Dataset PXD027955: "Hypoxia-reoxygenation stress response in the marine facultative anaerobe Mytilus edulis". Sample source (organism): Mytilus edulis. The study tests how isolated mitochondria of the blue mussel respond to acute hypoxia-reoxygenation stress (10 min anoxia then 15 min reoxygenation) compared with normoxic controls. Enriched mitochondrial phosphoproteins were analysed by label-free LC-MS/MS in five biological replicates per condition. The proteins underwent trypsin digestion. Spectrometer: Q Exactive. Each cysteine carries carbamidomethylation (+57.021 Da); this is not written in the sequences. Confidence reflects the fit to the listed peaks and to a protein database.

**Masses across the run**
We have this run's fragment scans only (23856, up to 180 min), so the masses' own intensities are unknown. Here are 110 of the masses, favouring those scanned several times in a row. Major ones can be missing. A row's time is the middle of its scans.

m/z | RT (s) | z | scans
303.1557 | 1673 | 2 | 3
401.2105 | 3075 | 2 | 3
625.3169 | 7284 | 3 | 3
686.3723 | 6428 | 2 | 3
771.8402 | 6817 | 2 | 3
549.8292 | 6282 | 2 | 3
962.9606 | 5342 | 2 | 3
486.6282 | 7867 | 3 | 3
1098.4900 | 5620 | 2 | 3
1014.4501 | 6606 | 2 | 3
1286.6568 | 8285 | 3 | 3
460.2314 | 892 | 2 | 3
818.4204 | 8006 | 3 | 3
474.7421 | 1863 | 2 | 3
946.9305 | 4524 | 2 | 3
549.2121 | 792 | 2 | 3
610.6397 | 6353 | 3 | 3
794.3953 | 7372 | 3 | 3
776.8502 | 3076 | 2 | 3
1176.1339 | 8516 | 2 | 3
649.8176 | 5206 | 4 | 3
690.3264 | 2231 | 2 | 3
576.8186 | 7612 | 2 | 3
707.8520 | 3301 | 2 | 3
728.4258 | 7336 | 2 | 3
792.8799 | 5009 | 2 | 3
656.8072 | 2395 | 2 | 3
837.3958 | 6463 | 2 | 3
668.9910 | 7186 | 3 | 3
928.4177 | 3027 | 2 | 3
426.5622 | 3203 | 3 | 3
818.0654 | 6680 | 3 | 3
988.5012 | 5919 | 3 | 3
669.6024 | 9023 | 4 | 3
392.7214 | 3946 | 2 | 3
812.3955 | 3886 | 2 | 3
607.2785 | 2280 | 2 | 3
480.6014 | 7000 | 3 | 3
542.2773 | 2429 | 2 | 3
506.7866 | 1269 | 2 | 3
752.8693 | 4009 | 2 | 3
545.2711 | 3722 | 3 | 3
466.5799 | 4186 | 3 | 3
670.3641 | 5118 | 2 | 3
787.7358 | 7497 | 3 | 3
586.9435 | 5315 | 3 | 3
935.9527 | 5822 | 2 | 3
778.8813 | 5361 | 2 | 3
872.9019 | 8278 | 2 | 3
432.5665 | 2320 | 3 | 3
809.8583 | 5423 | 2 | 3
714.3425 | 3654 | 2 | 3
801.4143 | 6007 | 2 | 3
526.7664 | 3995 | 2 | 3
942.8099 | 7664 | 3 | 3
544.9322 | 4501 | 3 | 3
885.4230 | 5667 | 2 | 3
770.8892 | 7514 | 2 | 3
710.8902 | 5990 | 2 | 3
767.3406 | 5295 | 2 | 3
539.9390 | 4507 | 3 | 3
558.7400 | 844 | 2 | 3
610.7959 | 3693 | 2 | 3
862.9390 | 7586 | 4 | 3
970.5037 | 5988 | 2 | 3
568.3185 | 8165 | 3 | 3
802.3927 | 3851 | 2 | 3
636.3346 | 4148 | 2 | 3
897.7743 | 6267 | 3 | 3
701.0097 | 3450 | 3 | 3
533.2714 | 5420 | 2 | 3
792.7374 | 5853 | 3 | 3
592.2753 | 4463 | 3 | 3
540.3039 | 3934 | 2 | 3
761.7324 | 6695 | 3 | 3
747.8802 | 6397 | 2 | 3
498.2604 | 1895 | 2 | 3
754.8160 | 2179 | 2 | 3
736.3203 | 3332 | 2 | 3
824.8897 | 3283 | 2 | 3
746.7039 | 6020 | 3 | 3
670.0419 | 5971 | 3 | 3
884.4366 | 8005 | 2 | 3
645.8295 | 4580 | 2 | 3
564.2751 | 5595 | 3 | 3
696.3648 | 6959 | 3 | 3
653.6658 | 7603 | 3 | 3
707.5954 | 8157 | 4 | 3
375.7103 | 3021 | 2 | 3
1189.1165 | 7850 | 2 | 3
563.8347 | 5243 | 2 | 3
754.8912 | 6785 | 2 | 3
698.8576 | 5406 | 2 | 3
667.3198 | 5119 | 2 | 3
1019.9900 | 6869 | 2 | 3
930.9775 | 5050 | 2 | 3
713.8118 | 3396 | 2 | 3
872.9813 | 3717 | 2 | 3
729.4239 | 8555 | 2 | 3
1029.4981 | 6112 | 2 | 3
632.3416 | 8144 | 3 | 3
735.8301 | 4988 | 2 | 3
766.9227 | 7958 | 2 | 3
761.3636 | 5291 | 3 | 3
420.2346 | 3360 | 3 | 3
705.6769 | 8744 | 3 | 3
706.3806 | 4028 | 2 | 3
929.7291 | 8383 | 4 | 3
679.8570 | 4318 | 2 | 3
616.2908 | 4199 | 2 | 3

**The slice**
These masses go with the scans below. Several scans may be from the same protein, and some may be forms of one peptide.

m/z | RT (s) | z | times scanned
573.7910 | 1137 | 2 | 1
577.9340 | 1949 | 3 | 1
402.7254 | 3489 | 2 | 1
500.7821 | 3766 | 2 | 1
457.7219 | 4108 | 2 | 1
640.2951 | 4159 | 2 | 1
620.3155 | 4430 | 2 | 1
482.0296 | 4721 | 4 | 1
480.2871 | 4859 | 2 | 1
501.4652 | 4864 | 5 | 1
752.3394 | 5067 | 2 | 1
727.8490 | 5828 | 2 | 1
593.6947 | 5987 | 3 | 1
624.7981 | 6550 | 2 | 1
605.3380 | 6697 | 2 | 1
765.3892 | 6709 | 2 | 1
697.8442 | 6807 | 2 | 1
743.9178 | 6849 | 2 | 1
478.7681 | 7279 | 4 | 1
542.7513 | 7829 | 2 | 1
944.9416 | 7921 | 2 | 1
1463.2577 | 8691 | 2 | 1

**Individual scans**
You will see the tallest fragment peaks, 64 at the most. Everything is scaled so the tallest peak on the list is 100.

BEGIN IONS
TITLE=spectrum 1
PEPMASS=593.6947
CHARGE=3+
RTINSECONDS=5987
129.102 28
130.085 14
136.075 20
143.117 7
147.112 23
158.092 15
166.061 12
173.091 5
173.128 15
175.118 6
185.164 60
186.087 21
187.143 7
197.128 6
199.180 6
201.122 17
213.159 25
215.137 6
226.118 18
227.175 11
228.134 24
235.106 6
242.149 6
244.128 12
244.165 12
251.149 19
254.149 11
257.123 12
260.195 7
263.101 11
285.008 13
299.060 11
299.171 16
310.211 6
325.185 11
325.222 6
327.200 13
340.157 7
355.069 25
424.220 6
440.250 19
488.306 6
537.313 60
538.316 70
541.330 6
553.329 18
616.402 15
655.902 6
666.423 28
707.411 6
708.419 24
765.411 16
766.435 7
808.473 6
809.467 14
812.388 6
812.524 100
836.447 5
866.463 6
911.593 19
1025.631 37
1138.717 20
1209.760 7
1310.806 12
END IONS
Putative peptide: VLNAATALNVPVKDILK
Estimated confidence: high, 99%
Runners-up: nothing close
Source protein: LtaE (MEDL_21908, A0A8S3RGH4)
Ion assignments: 129.102 [y(1)-H2O], 130.085 [y(1)-NH3], 147.112 [y(1)], 185.164 [a(2)], 187.143 [y(3)^2], 213.159 [b(2)], 226.118 [int(AAT-H2O)], 244.128 [int(AAT)], 257.123 [int(NAA)], 260.195 [y(2)], 299.171 [int(LNA)], 325.222 [int(PVK)], 327.200 [b(3)], 440.250 [int(PVKD)], 488.306 [y(4)], 553.329 [int(PVKDI)], 616.402 [y(5)], 655.902 [y(12)^2], 808.473 [b(16)-NH3^2], 812.524 [y(7)], 911.593 [y(8)], 1025.631 [y(9)], 1138.717 [y(10)], 1209.760 [y(11)], 1310.806 [y(12)]

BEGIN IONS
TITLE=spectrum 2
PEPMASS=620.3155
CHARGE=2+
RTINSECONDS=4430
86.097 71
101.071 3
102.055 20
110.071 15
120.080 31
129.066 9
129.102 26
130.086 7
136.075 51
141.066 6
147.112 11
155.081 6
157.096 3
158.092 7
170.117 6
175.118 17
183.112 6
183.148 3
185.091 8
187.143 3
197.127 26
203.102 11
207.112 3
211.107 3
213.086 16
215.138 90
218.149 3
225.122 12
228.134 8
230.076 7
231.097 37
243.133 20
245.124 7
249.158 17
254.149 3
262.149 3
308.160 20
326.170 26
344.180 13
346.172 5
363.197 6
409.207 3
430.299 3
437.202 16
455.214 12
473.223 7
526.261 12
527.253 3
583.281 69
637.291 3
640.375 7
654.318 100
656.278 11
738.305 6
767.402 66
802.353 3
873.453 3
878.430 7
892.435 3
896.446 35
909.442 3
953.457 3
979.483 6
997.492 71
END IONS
Putative peptide: EITELAGYTSR
Estimated confidence: high, 99%
Runners-up: nothing close
Source protein: ABCD2 (MEDL_32465, A0A8S3SJM0)
Ion assignments: 86.097 [immonium L/I], 101.071 [int(AG-CO)], 102.055 [a(1)], 129.066 [int(AG)], 136.075 [immonium Y], 158.092 [y(1)-NH3], 175.118 [y(1)], 203.102 [int(TE-CO)], 213.086 [int(TE-H2O)], 215.138 [a(2)], 225.122 [b(2)-H2O], 231.097 [int(TE)], 243.133 [b(2)], 245.124 [y(2)-NH3], 262.149 [y(2)], 326.170 [b(3)-H2O], 344.180 [b(3)], 346.172 [y(3)-NH3], 363.197 [y(3)], 455.214 [b(4)-H2O], 473.223 [b(4)], 526.261 [y(4)], 583.281 [y(5)], 637.291 [y(6)-NH3], 654.318 [y(6)], 767.402 [y(7)], 878.430 [y(8)-H2O], 896.446 [y(8)], 979.483 [y(9)-H2O], 997.492 [y(9)]

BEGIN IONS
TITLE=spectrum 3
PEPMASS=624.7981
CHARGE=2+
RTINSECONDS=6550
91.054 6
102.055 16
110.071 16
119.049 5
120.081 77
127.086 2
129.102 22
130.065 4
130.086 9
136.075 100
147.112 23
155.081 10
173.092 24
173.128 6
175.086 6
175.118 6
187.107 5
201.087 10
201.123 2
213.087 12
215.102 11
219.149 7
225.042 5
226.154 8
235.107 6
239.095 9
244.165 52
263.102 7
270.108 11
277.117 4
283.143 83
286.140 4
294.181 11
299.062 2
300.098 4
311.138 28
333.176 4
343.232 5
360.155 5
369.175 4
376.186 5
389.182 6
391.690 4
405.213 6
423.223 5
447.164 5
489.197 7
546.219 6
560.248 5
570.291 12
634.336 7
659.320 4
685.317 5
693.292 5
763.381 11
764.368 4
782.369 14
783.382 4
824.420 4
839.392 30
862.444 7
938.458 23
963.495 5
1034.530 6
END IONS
Putative peptide: YFVGPDFEFK
Estimated confidence: high, 99%
Runners-up: nothing close
Source protein: Band 7 domain-containing protein (MEDL_65999, A0A8S3VE92)
Ion assignments: 102.055 [immonium E], 120.081 [immonium F], 127.086 [int(GP-CO)], 129.102 [y(1)-H2O], 130.086 [y(1)-NH3], 136.075 [immonium Y], 147.112 [y(1)], 155.081 [int(GP)], 213.087 [int(PD)], 235.107 [int(DF-CO)], 263.102 [int(DF)], 270.108 [int(GPD)], 277.117 [int(FE)], 283.143 [a(2)], 294.181 [y(2)], 311.138 [b(2)], 360.155 [int(PDF)], 369.175 [int(VGPD)], 391.690 [y(6)^2], 405.213 [y(3)-H2O], 423.223 [y(3)], 489.197 [int(PDFE)], 570.291 [y(4)], 685.317 [y(5)], 782.369 [y(6)], 839.392 [y(7)], 938.458 [y(8)]
Likely interfering peptide: VDATVETSLGEK/2 at m/z 624.82, with 215.102 [b(2)], 286.140 [b(3)], 333.176 [y(3)], 634.336 [y(6)], 763.381 [y(7)], 862.444 [y(8)], 963.495 [y(9)], 1034.530 [y(10)]

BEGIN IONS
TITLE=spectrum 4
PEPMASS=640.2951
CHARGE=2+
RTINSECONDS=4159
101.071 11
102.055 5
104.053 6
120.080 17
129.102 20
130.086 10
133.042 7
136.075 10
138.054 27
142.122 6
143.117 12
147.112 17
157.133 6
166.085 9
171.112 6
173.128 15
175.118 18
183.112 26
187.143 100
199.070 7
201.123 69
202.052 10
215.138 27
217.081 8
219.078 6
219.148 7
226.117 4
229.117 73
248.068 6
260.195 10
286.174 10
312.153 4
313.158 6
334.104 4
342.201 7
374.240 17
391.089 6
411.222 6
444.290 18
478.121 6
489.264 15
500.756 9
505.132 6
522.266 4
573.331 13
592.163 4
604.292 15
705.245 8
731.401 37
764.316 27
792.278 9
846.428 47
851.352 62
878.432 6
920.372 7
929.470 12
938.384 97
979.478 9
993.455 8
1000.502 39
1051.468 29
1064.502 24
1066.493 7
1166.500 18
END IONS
Putative peptide: unassigned

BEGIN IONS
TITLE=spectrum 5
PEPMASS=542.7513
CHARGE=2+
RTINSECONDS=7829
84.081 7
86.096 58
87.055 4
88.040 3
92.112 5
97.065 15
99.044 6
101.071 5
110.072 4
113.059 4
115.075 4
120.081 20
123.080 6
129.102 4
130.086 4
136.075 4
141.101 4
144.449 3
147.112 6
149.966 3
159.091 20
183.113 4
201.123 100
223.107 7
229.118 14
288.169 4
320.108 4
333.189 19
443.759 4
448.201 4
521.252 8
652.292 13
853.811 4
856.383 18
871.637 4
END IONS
Putative peptide: DLGFMGMWK
Estimated confidence: high, 99%
Runners-up: nothing close
Source protein: SLC25A3 (MEDL_67420, A0A8S3VLU2)
Ion assignments: 84.081 [immonium K-NH3], 86.096 [immonium L/I], 88.040 [a(1)], 120.081 [immonium F], 129.102 [y(1)-H2O], 130.086 [y(1)-NH3], 147.112 [y(1)], 159.091 [immonium W], 201.123 [a(2)], 229.118 [b(2)], 320.108 [int(MGM)], 333.189 [y(2)], 521.252 [y(4)], 652.292 [y(5)], 856.383 [y(7)]

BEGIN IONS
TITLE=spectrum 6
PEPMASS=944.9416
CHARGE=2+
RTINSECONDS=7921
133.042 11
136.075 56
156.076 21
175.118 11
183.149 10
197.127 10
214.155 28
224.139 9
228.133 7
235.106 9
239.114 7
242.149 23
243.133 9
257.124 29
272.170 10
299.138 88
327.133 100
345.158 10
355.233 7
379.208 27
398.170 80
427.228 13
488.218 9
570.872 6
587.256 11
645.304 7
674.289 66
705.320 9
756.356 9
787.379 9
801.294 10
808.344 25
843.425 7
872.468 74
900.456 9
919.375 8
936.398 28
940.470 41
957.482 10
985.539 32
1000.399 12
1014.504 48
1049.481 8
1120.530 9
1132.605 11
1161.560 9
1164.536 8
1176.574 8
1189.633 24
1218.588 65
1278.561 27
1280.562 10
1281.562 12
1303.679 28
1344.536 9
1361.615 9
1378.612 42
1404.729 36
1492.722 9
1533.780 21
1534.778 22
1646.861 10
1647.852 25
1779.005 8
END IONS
Putative peptide: YYALCGFGGLLSCGITH
Estimated confidence: high, 99%
Runners-up: nothing close
Source protein: SLC25A3 (MEDL_67420, A0A8S3VLU2)
Ion assignments: 133.042 [immonium C(cam)], 136.075 [immonium Y], 156.076 [y(1)], 228.133 [int(GGL)], 235.106 [int(YA)], 239.114 [y(2)-H2O], 257.124 [y(2)], 299.138 [a(2)], 327.133 [b(2)], 345.158 [int(ALC)], 398.170 [b(3)], 427.228 [y(4)], 587.256 [y(5)], 674.289 [y(6)], 787.379 [y(7)], 900.456 [y(8)], 957.482 [y(9)], 1014.504 [y(10)], 1161.560 [y(11)], 1218.588 [y(12)], 1378.612 [y(13)]

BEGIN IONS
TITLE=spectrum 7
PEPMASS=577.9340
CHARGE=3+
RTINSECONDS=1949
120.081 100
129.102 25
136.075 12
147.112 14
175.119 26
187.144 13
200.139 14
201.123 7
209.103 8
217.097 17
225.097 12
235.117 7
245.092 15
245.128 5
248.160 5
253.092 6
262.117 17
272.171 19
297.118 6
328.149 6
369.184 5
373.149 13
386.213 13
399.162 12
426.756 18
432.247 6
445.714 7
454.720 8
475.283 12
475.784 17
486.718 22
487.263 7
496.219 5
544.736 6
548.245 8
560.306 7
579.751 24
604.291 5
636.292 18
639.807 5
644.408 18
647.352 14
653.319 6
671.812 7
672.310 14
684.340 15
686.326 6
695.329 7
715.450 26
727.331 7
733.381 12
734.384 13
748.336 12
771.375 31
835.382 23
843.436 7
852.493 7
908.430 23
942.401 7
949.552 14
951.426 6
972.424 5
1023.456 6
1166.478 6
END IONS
Putative peptide: FNQALADHSNM(+15.99)TNPR
Estimated confidence: high, 99%
Runners-up: nothing close
Source protein: SRPR (MEDL_50233, A0A8S3TVZ5)
Ion assignments: 120.081 [immonium F], 175.119 [y(1)], 245.092 [b(2)-NH3], 262.117 [b(2)], 272.171 [y(2)], 369.184 [y(3)-NH3], 373.149 [b(3)-NH3], 386.213 [y(3)], 454.720 [y(8)-CH4SO^2], 486.718 [y(8)^2], 487.263 [y(4)], 579.751 [y(10)^2], 604.291 [y(11)-CH4SO^2], 636.292 [y(11)^2], 639.807 [y(12)-CH4SO^2], 671.812 [y(12)^2], 684.340 [y(6)-CH4SO], 727.331 [y(13)-NH3^2], 748.336 [y(6)], 771.375 [y(7)-CH4SO], 835.382 [y(7)], 908.430 [y(8)-CH4SO], 972.424 [y(8)], 1023.456 [y(9)-CH4SO]

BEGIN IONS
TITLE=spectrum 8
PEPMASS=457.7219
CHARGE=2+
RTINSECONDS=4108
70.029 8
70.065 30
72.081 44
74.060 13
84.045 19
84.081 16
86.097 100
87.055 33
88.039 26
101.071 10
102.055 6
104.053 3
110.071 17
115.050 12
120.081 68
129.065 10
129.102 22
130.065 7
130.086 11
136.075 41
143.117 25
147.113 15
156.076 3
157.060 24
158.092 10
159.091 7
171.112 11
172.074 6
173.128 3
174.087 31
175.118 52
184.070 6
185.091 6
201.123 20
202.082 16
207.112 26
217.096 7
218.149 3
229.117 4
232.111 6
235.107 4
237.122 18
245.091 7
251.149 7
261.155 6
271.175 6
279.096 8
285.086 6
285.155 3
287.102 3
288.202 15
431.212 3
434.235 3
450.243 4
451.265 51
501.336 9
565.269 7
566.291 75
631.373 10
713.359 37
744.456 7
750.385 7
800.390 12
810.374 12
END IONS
Putative peptide: NSFDYLR
Estimated confidence: high, 99%
Runners-up: nothing close
Source protein: Band 7 domain-containing protein (MEDL_65999, A0A8S3VE92)
Ion assignments: 86.097 [immonium L/I], 87.055 [a(1)], 88.039 [immonium D], 120.081 [immonium F], 136.075 [immonium Y], 158.092 [y(1)-NH3], 174.087 [a(2)], 175.118 [y(1)], 184.070 [b(2)-H2O], 202.082 [b(2)], 207.112 [int(SF-CO)], 217.096 [int(SF-H2O)], 235.107 [int(SF)], 271.175 [y(2)-NH3], 279.096 [int(DY)], 288.202 [y(2)], 434.235 [y(3)-NH3], 451.265 [y(3)], 566.291 [y(4)], 713.359 [y(5)], 800.390 [y(6)]

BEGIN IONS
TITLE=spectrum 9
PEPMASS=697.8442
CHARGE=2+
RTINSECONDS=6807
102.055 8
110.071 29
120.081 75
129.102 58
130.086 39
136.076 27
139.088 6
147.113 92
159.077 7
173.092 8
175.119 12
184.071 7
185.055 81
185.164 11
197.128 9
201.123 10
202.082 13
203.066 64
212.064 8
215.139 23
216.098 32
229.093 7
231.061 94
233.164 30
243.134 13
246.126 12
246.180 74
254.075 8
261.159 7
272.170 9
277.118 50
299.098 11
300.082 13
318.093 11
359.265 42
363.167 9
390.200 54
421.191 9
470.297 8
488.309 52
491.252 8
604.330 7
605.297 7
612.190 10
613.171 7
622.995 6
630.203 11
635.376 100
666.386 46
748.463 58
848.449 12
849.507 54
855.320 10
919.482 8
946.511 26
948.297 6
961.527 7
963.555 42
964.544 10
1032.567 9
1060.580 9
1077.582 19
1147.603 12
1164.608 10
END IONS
Putative peptide: DDSNNTLFEIVK
Estimated confidence: high, 99%
Runners-up: nothing close
Source protein: Adk (MEDL_53731, A0A8S3U7C8)
Ion assignments: 102.055 [immonium E], 120.081 [immonium F], 129.102 [y(1)-H2O], 130.086 [y(1)-NH3], 147.113 [y(1)], 184.071 [int(SN-H2O)], 197.128 [int(TL-H2O)], 202.082 [int(SN)], 203.066 [a(2)], 215.139 [int(TL)], 216.098 [int(NT)], 229.093 [int(NN)], 231.061 [b(2)], 233.164 [int(LF-CO)], 243.134 [int(EI)], 246.180 [y(2)], 261.159 [int(LF)], 277.118 [int(FE)], 300.082 [b(3)-H2O], 318.093 [b(3)], 359.265 [y(3)], 390.200 [int(LFE)], 470.297 [y(4)-H2O], 488.309 [y(4)], 491.252 [int(TLFE)], 630.203 [b(6)-NH3], 635.376 [y(5)], 748.463 [y(6)], 849.507 [y(7)], 963.555 [y(8)], 1077.582 [y(9)], 1147.603 [y(10)-NH3]

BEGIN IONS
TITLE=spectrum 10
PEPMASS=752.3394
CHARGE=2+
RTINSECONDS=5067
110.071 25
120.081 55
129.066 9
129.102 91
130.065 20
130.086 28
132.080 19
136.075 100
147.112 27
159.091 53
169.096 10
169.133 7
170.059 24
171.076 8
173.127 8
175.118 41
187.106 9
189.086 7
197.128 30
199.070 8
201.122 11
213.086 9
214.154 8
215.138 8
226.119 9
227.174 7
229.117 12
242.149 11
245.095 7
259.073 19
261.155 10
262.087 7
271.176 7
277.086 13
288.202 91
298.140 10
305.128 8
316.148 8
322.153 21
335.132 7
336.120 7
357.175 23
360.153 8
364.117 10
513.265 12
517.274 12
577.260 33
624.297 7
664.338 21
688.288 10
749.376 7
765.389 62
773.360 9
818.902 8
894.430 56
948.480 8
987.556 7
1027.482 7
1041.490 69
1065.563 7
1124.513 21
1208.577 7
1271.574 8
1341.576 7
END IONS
Putative peptide: VSEM(+15.99)FETFNDIR
Estimated confidence: high, 99%
Runners-up: nothing close
Source protein: ABCD2 (MEDL_32465, A0A8S3SJM0)
Ion assignments: 120.081 [immonium F], 169.096 [b(2)-H2O], 175.118 [y(1)], 187.106 [b(2)], 271.176 [y(2)-NH3], 288.202 [y(2)], 298.140 [b(3)-H2O], 316.148 [b(3)], 364.117 [int(SEM(+15.99))], 517.274 [y(4)], 664.338 [y(5)], 765.389 [y(6)], 894.430 [y(7)], 1041.490 [y(8)]

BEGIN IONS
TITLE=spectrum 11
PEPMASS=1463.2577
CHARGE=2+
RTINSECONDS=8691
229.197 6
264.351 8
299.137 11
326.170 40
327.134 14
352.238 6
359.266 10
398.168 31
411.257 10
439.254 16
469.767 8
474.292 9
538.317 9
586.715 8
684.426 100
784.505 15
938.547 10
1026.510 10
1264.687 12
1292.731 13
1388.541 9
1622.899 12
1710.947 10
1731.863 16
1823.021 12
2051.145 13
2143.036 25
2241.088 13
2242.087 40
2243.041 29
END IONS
Putative peptide: YYALCGFGGLLSCGITHTAVVPLDLVK with an M+1 precursor
Estimated confidence: fairly high, 90%
Runners-up: nothing close
Source protein: SLC25A3 (MEDL_67420, A0A8S3VLU2)
Ion assignments: 299.137 [a(2)], 326.170 [int(PLD)], 327.134 [b(2)], 359.266 [y(3)], 398.168 [b(3)], 439.254 [int(PLDL)], 474.292 [y(4)], 684.426 [y(6)], 1622.899 [y(15)], 1823.021 [y(17)], 2241.088 [b(21)], 2242.087 [b(21) M+1]

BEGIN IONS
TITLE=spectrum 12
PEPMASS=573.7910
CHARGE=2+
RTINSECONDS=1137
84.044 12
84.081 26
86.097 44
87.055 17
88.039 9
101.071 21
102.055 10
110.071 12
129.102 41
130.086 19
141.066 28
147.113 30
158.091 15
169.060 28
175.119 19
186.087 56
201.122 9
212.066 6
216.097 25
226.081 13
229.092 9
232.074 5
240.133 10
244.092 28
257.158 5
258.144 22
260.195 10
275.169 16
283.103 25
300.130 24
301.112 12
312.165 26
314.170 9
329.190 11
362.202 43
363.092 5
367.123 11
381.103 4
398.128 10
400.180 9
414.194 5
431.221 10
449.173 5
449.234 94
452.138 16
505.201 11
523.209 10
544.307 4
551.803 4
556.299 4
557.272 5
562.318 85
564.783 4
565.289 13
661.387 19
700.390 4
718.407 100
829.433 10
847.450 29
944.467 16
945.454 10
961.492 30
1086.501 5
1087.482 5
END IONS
Putative peptide: ANNEGVISSQK
Estimated confidence: high, 99%
Runners-up: nothing close
Source protein: EMC1 (MEDL_25036, A0A8S3RR53)
Ion assignments: 84.044 [immonium E-H2O], 84.081 [immonium K-NH3], 86.097 [immonium L/I], 87.055 [immonium N], 101.071 [immonium Q], 102.055 [immonium E], 129.102 [y(1)-H2O], 130.086 [y(1)-NH3], 147.113 [y(1)], 158.091 [a(2)], 169.060 [b(2)-NH3], 186.087 [b(2)], 201.122 [int(IS)], 216.097 [int(SQ)], 226.081 [int(NE-H2O)], 229.092 [int(NN)], 244.092 [int(NE)], 257.158 [y(2)-H2O], 258.144 [y(2)-NH3], 275.169 [y(2)], 283.103 [b(3)-NH3], 300.130 [b(3)], 301.112 [int(NEG)], 362.202 [y(3)], 400.180 [int(NEGV)], 431.221 [y(4)-H2O], 449.234 [y(4)], 544.307 [y(5)-H2O], 562.318 [y(5)], 564.783 [parent-H2O^2], 661.387 [y(6)], 718.407 [y(7)], 829.433 [y(8)-H2O], 847.450 [y(8)], 944.467 [y(9)-NH3], 961.492 [y(9)]

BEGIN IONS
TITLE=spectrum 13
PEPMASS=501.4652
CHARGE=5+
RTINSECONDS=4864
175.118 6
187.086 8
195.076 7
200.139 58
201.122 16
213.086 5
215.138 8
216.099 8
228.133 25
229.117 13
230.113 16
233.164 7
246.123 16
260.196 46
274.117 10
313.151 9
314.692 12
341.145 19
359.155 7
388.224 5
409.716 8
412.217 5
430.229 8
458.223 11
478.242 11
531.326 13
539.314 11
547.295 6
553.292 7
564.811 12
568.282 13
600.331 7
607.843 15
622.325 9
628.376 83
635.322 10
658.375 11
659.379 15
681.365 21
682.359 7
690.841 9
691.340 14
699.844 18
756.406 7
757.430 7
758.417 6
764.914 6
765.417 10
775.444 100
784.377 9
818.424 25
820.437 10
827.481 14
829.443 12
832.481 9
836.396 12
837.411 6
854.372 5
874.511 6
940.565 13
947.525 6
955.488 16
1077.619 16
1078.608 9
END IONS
Putative peptide: VETGALSWENTVHHIARPGADIK with an M+2 precursor
Estimated confidence: fairly high, 90%
Runners-up: nothing close
Source protein: EMC1 (MEDL_25036, A0A8S3RR53)
Ion assignments: 201.122 [a(2)], 229.117 [b(2)], 230.113 [int(TGA)], 260.196 [y(2)], 341.145 [int(PGAD)], 359.155 [int(ETGA)], 430.229 [a(5)], 458.223 [b(5)], 539.314 [y(10)^2], 553.292 [y(15)^3], 600.331 [y(6)], 607.843 [y(11)^2], 756.406 [y(14)-NH3^2], 764.914 [y(14)^2], 765.417 [y(14)^2 M+1], 820.437 [y(15)-H2O^2], 827.481 [y(8)], 829.443 [y(15)^2], 940.565 [y(9)], 1077.619 [y(10)]

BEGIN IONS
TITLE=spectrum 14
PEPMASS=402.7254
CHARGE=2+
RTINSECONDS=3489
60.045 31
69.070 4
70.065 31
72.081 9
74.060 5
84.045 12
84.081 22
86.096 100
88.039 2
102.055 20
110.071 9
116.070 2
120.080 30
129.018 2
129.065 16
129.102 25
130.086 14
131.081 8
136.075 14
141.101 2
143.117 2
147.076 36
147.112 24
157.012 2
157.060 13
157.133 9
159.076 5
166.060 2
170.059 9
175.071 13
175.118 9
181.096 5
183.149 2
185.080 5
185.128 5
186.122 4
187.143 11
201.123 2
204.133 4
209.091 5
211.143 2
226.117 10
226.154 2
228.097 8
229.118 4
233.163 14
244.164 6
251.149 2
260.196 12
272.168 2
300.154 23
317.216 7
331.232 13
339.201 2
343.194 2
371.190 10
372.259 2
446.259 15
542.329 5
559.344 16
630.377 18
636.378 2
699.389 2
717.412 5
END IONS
Putative peptide: SSALDALK
Estimated confidence: high, 99%
Runners-up: nothing close
Source protein: Band 7 domain-containing protein (MEDL_65999, A0A8S3VE92)
Ion assignments: 60.045 [a(1)], 84.081 [immonium K-NH3], 86.096 [immonium L/I], 88.039 [immonium D], 129.102 [y(1)-H2O], 130.086 [y(1)-NH3], 131.081 [int(SA-CO)], 147.076 [a(2)], 147.112 [y(1)], 157.060 [b(2)-H2O], 157.133 [int(AL-CO)], 159.076 [int(SA)], 175.071 [b(2)], 185.128 [int(AL)], 201.123 [int(LD-CO)], 228.097 [b(3)-H2O], 229.118 [int(LD)], 260.196 [y(2)], 300.154 [int(ALD)], 331.232 [y(3)], 371.190 [int(ALDA)], 446.259 [y(4)], 559.344 [y(5)], 630.377 [y(6)], 717.412 [y(7)]

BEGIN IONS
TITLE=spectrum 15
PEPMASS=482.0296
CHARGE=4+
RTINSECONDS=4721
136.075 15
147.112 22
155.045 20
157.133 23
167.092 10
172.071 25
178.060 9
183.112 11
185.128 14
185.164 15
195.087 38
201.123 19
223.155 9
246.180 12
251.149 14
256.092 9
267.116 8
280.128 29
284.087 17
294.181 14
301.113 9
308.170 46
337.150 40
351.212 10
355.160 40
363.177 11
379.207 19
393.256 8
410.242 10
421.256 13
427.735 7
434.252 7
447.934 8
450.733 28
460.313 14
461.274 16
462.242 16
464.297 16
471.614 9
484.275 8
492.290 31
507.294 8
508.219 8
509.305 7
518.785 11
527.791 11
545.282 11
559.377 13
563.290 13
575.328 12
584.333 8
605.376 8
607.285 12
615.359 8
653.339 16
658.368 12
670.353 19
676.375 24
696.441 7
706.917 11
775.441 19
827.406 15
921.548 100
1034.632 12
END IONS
Putative peptide: GNEVIAIGHLPGAHVTIVK
Estimated confidence: high, 99%
Runners-up: nothing close
Source protein: EMC1 (MEDL_25036, A0A8S3RR53)
Ion assignments: 147.112 [y(1)], 155.045 [b(2)-NH3], 172.071 [b(2)], 246.180 [y(2)], 284.087 [b(3)-NH3], 301.113 [b(3)], 308.170 [int(IGH)], 363.177 [int(PGAH)], 379.207 [int(AIGH)], 410.242 [y(12)^3], 421.256 [int(IGHL)], 447.934 [y(13)^3], 460.313 [y(4)], 461.274 [y(9)^2], 462.242 [int(PGAHV)], 471.614 [y(14)^3], 509.305 [y(15)^3], 559.377 [y(5)], 563.290 [int(PGAHVT)], 696.441 [y(6)], 706.917 [y(14)^2], 921.548 [y(9)], 1034.632 [y(10)]

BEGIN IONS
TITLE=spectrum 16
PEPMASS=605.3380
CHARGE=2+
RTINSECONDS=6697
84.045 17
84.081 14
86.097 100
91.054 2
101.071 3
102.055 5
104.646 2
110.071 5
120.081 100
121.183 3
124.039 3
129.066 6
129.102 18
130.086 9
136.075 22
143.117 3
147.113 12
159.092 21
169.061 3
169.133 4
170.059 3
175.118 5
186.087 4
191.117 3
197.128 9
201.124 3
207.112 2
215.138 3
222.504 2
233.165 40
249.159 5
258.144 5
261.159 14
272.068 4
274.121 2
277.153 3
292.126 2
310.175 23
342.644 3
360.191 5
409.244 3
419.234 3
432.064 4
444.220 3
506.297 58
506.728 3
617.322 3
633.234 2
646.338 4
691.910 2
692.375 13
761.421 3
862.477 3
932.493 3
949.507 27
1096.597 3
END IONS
Putative peptide: IFSGLWPVYK
Estimated confidence: high, 99%
Runners-up: nothing close
Source protein: ABCD2 (MEDL_32465, A0A8S3SJM0)
Ion assignments: 84.081 [immonium K-NH3], 86.097 [immonium L/I], 120.081 [immonium F], 129.102 [y(1)-H2O], 130.086 [y(1)-NH3], 136.075 [immonium Y], 147.113 [y(1)], 159.092 [immonium W], 169.133 [int(PV-CO)], 197.128 [int(PV)], 233.165 [a(2)], 258.144 [int(SGL)], 261.159 [b(2)], 292.126 [int(FSG)], 310.175 [y(2)], 360.191 [int(PVY)], 409.244 [y(3)], 444.220 [int(SGLW)], 506.297 [y(4)], 692.375 [y(5)], 862.477 [y(7)], 932.493 [y(8)-NH3], 949.507 [y(8)]

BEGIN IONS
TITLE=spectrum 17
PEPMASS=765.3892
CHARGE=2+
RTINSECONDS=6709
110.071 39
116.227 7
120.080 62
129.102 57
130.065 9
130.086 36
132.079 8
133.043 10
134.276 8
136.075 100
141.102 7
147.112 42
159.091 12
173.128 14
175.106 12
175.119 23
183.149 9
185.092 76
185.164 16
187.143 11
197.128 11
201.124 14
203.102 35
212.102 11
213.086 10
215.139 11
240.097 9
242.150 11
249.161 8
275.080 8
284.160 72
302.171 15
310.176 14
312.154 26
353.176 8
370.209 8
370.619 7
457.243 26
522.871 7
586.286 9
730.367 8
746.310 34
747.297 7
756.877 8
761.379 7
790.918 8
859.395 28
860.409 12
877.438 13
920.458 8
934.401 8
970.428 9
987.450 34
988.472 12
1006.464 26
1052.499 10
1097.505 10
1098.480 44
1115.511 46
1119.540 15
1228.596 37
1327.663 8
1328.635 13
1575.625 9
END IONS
Putative peptide: TTVIQQLCEFYK
Estimated confidence: high, 99%
Runners-up: nothing close
Source protein: Adk (MEDL_53731, A0A8S3U7C8)
Ion assignments: 120.080 [immonium F], 129.102 [y(1)-H2O], 130.086 [y(1)-NH3], 133.043 [immonium C(cam)], 136.075 [immonium Y], 147.112 [y(1)], 173.128 [int(TV-CO)], 175.106 [a(2)], 185.092 [b(2)-H2O], 201.124 [int(TV)], 203.102 [b(2)], 242.150 [int(IQ)], 284.160 [b(3)-H2O], 302.171 [b(3)], 310.176 [y(2)], 370.209 [int(IQQ)], 457.243 [y(3)], 586.286 [y(4)], 746.310 [y(5)], 756.877 [parent-NH3^2], 859.395 [y(6)], 970.428 [y(7)-NH3], 987.450 [y(7)], 1097.505 [y(8)-H2O], 1098.480 [y(8)-NH3], 1115.511 [y(8)], 1228.596 [y(9)], 1327.663 [y(10)]

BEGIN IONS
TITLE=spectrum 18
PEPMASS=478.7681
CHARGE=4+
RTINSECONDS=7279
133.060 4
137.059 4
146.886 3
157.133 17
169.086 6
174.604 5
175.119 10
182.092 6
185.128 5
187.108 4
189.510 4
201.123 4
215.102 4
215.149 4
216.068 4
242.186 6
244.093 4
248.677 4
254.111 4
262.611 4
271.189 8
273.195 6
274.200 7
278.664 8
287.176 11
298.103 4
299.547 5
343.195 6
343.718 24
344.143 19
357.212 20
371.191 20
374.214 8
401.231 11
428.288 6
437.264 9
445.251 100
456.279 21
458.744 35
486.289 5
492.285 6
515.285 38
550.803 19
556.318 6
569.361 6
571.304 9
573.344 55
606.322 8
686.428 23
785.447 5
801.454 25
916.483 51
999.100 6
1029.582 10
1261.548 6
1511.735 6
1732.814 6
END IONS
Putative peptide: IKDVIDQAIDDLKAQAR
Estimated confidence: high, 99%
Runners-up: nothing close
Source protein: Adk (MEDL_53731, A0A8S3U7C8)
Ion assignments: 157.133 [int(AI-CO)], 175.119 [y(1)], 185.128 [int(AI)], 187.108 [int(DV-CO)], 215.102 [int(DV)], 242.186 [b(2)], 244.093 [int(DQ)], 278.664 [y(5)-NH3^2], 287.176 [y(5)^2], 343.195 [int(KDV)], 343.718 [y(6)^2], 344.143 [int(IDD)], 357.212 [b(3)], 374.214 [y(3)], 401.231 [y(7)^2], 428.288 [a(4)], 445.251 [y(4)], 456.279 [b(4)], 458.744 [y(8)^2], 515.285 [y(9)^2], 550.803 [y(10)^2], 556.318 [y(5)-NH3], 569.361 [b(5)], 573.344 [y(5)], 606.322 [y(11)-NH3^2], 686.428 [y(6)], 801.454 [y(7)], 916.483 [y(8)]

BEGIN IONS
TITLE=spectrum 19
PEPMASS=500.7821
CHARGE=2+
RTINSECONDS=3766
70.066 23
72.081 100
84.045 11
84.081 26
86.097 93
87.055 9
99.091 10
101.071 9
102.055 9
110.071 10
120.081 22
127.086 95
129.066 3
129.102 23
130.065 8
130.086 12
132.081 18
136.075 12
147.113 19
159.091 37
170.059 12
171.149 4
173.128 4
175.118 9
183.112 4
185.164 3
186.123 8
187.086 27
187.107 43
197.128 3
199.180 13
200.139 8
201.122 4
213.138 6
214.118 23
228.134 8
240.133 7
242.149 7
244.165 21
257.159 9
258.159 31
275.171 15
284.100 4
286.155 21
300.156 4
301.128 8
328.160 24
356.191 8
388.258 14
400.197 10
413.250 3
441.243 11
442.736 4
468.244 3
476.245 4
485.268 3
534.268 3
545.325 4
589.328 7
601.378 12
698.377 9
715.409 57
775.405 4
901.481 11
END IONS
Putative peptide: VWNVNLQK
Estimated confidence: high, 99%
Runners-up: nothing close
Source protein: EMC1 (MEDL_25036, A0A8S3RR53)
Ion assignments: 72.081 [immonium V], 84.045 [immonium Q-NH3], 84.081 [immonium K-NH3], 86.097 [immonium L/I], 87.055 [immonium N], 101.071 [immonium Q], 129.102 [y(1)-H2O], 130.086 [y(1)-NH3], 147.113 [y(1)], 159.091 [immonium W], 186.123 [int(NV-CO)], 200.139 [int(NL-CO)], 214.118 [int(NV)], 228.134 [int(NL)], 242.149 [int(LQ)], 257.159 [y(2)-H2O], 258.159 [a(2)], 275.171 [y(2)], 286.155 [b(2)], 301.128 [int(WN)], 328.160 [int(NVN)], 356.191 [int(NLQ)], 388.258 [y(3)], 400.197 [b(3)], 441.243 [int(NVNL)], 442.736 [y(7)-NH3^2], 485.268 [y(4)-NH3], 698.377 [y(6)-NH3], 715.409 [y(6)], 901.481 [y(7)]

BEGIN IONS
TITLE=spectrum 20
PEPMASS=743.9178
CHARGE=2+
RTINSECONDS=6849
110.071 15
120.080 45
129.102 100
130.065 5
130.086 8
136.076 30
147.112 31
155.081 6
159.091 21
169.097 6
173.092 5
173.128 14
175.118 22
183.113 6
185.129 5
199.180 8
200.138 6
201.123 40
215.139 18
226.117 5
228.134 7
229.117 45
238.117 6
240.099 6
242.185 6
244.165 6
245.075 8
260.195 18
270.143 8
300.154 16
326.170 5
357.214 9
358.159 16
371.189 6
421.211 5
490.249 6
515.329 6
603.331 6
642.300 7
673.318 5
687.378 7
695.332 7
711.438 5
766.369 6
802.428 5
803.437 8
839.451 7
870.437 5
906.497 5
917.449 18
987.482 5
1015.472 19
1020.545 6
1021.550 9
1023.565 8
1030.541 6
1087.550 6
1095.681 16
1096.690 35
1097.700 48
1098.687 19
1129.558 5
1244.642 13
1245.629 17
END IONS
Putative peptide: IKDVIDQAIDDLK with an M+1 precursor
Estimated confidence: fairly high, 90%
Runners-up: nothing close
Source protein: Adk (MEDL_53731, A0A8S3U7C8)
Ion assignments: 129.102 [y(1)-H2O], 130.086 [y(1)-NH3], 147.112 [y(1)], 242.185 [b(2)], 260.195 [y(2)], 357.214 [b(3)], 490.249 [y(4)], 603.331 [y(5)], 802.428 [y(7)], 803.437 [y(7) M+1], 917.449 [y(8)], 1030.541 [y(9)], 1244.642 [y(11)]

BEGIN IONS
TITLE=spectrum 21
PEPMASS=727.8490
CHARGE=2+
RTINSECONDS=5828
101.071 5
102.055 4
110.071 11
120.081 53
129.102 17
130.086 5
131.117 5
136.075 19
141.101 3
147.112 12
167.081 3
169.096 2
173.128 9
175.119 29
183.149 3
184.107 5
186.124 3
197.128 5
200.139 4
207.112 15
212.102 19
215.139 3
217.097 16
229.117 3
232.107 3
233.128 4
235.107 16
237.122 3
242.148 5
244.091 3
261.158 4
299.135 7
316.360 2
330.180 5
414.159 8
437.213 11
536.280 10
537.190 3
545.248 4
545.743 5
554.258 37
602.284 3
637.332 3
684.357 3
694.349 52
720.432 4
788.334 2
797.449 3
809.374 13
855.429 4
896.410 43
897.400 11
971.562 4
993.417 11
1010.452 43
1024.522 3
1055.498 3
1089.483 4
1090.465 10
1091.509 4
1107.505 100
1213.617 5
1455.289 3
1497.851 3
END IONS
Putative peptide: FSLPNSDGTVFDR
Estimated confidence: high, 99%
Runners-up: nothing close
Source protein: EMC1 (MEDL_25036, A0A8S3RR53)
Ion assignments: 120.081 [immonium F], 175.119 [y(1)], 184.107 [int(PN-CO)], 207.112 [a(2)], 212.102 [int(PN)], 217.097 [b(2)-H2O], 235.107 [b(2)], 299.135 [int(PNS)], 330.180 [b(3)-H2O], 414.159 [int(PNSD)], 437.213 [y(3)], 536.280 [y(4)], 545.248 [y(10)-H2O^2], 545.743 [y(10)-NH3^2], 554.258 [y(10)^2], 602.284 [y(11)-NH3^2], 637.332 [y(5)], 694.349 [y(6)], 809.374 [y(7)], 896.410 [y(8)], 993.417 [y(9)-NH3], 1010.452 [y(9)], 1089.483 [y(10)-H2O], 1090.465 [y(10)-NH3], 1107.505 [y(10)]

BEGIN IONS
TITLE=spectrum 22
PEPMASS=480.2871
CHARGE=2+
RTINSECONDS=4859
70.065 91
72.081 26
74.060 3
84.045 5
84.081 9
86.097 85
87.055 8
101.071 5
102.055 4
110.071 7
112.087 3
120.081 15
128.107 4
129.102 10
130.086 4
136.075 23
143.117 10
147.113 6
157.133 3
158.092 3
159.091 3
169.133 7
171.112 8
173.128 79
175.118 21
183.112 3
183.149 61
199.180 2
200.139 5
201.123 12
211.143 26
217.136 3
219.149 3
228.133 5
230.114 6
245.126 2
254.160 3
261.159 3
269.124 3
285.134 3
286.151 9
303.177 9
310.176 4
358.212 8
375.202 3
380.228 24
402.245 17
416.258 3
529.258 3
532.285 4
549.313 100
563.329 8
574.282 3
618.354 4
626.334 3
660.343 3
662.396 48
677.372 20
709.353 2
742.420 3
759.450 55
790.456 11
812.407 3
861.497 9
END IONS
Putative peptide: SLPLFVQR
Estimated confidence: high, 99%
Runners-up: nothing close
Source protein: EMC1 (MEDL_25036, A0A8S3RR53)
Ion assignments: 70.065 [immonium P], 72.081 [immonium V], 84.045 [immonium Q-NH3], 86.097 [immonium L/I], 101.071 [immonium Q], 112.087 [immonium R-NH3], 120.081 [immonium F], 158.092 [y(1)-NH3], 173.128 [a(2)], 175.118 [y(1)], 183.112 [b(2)-H2O], 183.149 [int(LP-CO)], 200.139 [int(VQ-CO)], 201.123 [b(2)], 211.143 [int(LP)], 228.133 [int(VQ)], 261.159 [int(LF)], 286.151 [y(2)-NH3], 303.177 [y(2)], 358.212 [int(PLF)], 375.202 [int(FVQ)], 380.228 [y(6)^2], 402.245 [y(3)], 532.285 [y(4)-NH3], 549.313 [y(4)], 662.396 [y(5)], 742.420 [y(6)-NH3], 759.450 [y(6)]

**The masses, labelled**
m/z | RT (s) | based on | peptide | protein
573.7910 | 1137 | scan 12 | ANNEGVISSQK | EMC1 (A0A8S3RR53)
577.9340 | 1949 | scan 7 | FNQALADHSNM(+15.99)TNPR | SRPR (A0A8S3TVZ5)
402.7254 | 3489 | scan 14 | SSALDALK | Band 7 domain-containing protein (A0A8S3VE92)
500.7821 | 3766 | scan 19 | VWNVNLQK | EMC1 (A0A8S3RR53)
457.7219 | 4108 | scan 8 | NSFDYLR | Band 7 domain-containing protein (A0A8S3VE92)
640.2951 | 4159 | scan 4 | unknown | -
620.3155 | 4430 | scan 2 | EITELAGYTSR | ABCD2 (A0A8S3SJM0)
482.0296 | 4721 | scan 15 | GNEVIAIGHLPGAHVTIVK | EMC1 (A0A8S3RR53)
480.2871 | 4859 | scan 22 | SLPLFVQR | EMC1 (A0A8S3RR53)
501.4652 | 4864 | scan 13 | VETGALSWENTVHHIARPGADIK with an M+2 precursor | EMC1 (A0A8S3RR53)
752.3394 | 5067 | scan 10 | VSEM(+15.99)FETFNDIR | ABCD2 (A0A8S3SJM0)
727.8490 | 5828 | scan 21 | FSLPNSDGTVFDR | EMC1 (A0A8S3RR53)
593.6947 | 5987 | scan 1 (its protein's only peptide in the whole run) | VLNAATALNVPVKDILK | LtaE (A0A8S3RGH4) (rests on one peptide)
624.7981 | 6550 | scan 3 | YFVGPDFEFK | Band 7 domain-containing protein (A0A8S3VE92)
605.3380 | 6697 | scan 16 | IFSGLWPVYK | ABCD2 (A0A8S3SJM0)
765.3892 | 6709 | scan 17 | TTVIQQLCEFYK | Adk (A0A8S3U7C8)
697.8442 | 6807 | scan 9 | DDSNNTLFEIVK | Adk (A0A8S3U7C8)
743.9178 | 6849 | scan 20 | IKDVIDQAIDDLK with an M+1 precursor | Adk (A0A8S3U7C8)
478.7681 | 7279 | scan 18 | IKDVIDQAIDDLKAQAR | Adk (A0A8S3U7C8)
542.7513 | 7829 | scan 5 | DLGFMGMWK | SLC25A3 (A0A8S3VLU2)
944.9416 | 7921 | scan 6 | YYALCGFGGLLSCGITH | SLC25A3 (A0A8S3VLU2)
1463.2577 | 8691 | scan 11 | YYALCGFGGLLSCGITHTAVVPLDLVK with an M+1 precursor | SLC25A3 (A0A8S3VLU2)

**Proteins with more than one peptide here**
- Scans 2, 10 and 16: 3 peptides of ABCD2 (MEDL_32465, A0A8S3SJM0). These scans cover residues 411-433 and 517-526 of its 740 residues.
- Scans 3, 8 and 14: 3 peptides of Band 7 domain-containing protein (MEDL_65999, A0A8S3VE92). These scans cover residues 133-142, 198-205 and 374-380 of its 410 residues.
- Scans 5, 6 and 11: 3 peptides of SLC25A3 (MEDL_67420, A0A8S3VLU2). These scans cover residues 108-134 and 349-357 of its 404 residues.
- Scans 9, 17, 18 and 20: 4 peptides of Adk (MEDL_53731, A0A8S3U7C8). These scans cover residues 269-280, 371-382 and 388-404 of its 712 residues.
- Scans 12, 13, 15, 19, 21 and 22: 6 peptides of EMC1 (MEDL_25036, A0A8S3RR53). These scans cover residues 81-103, 132-144, 149-178, 525-532 and 652-659 of its 1463 residues.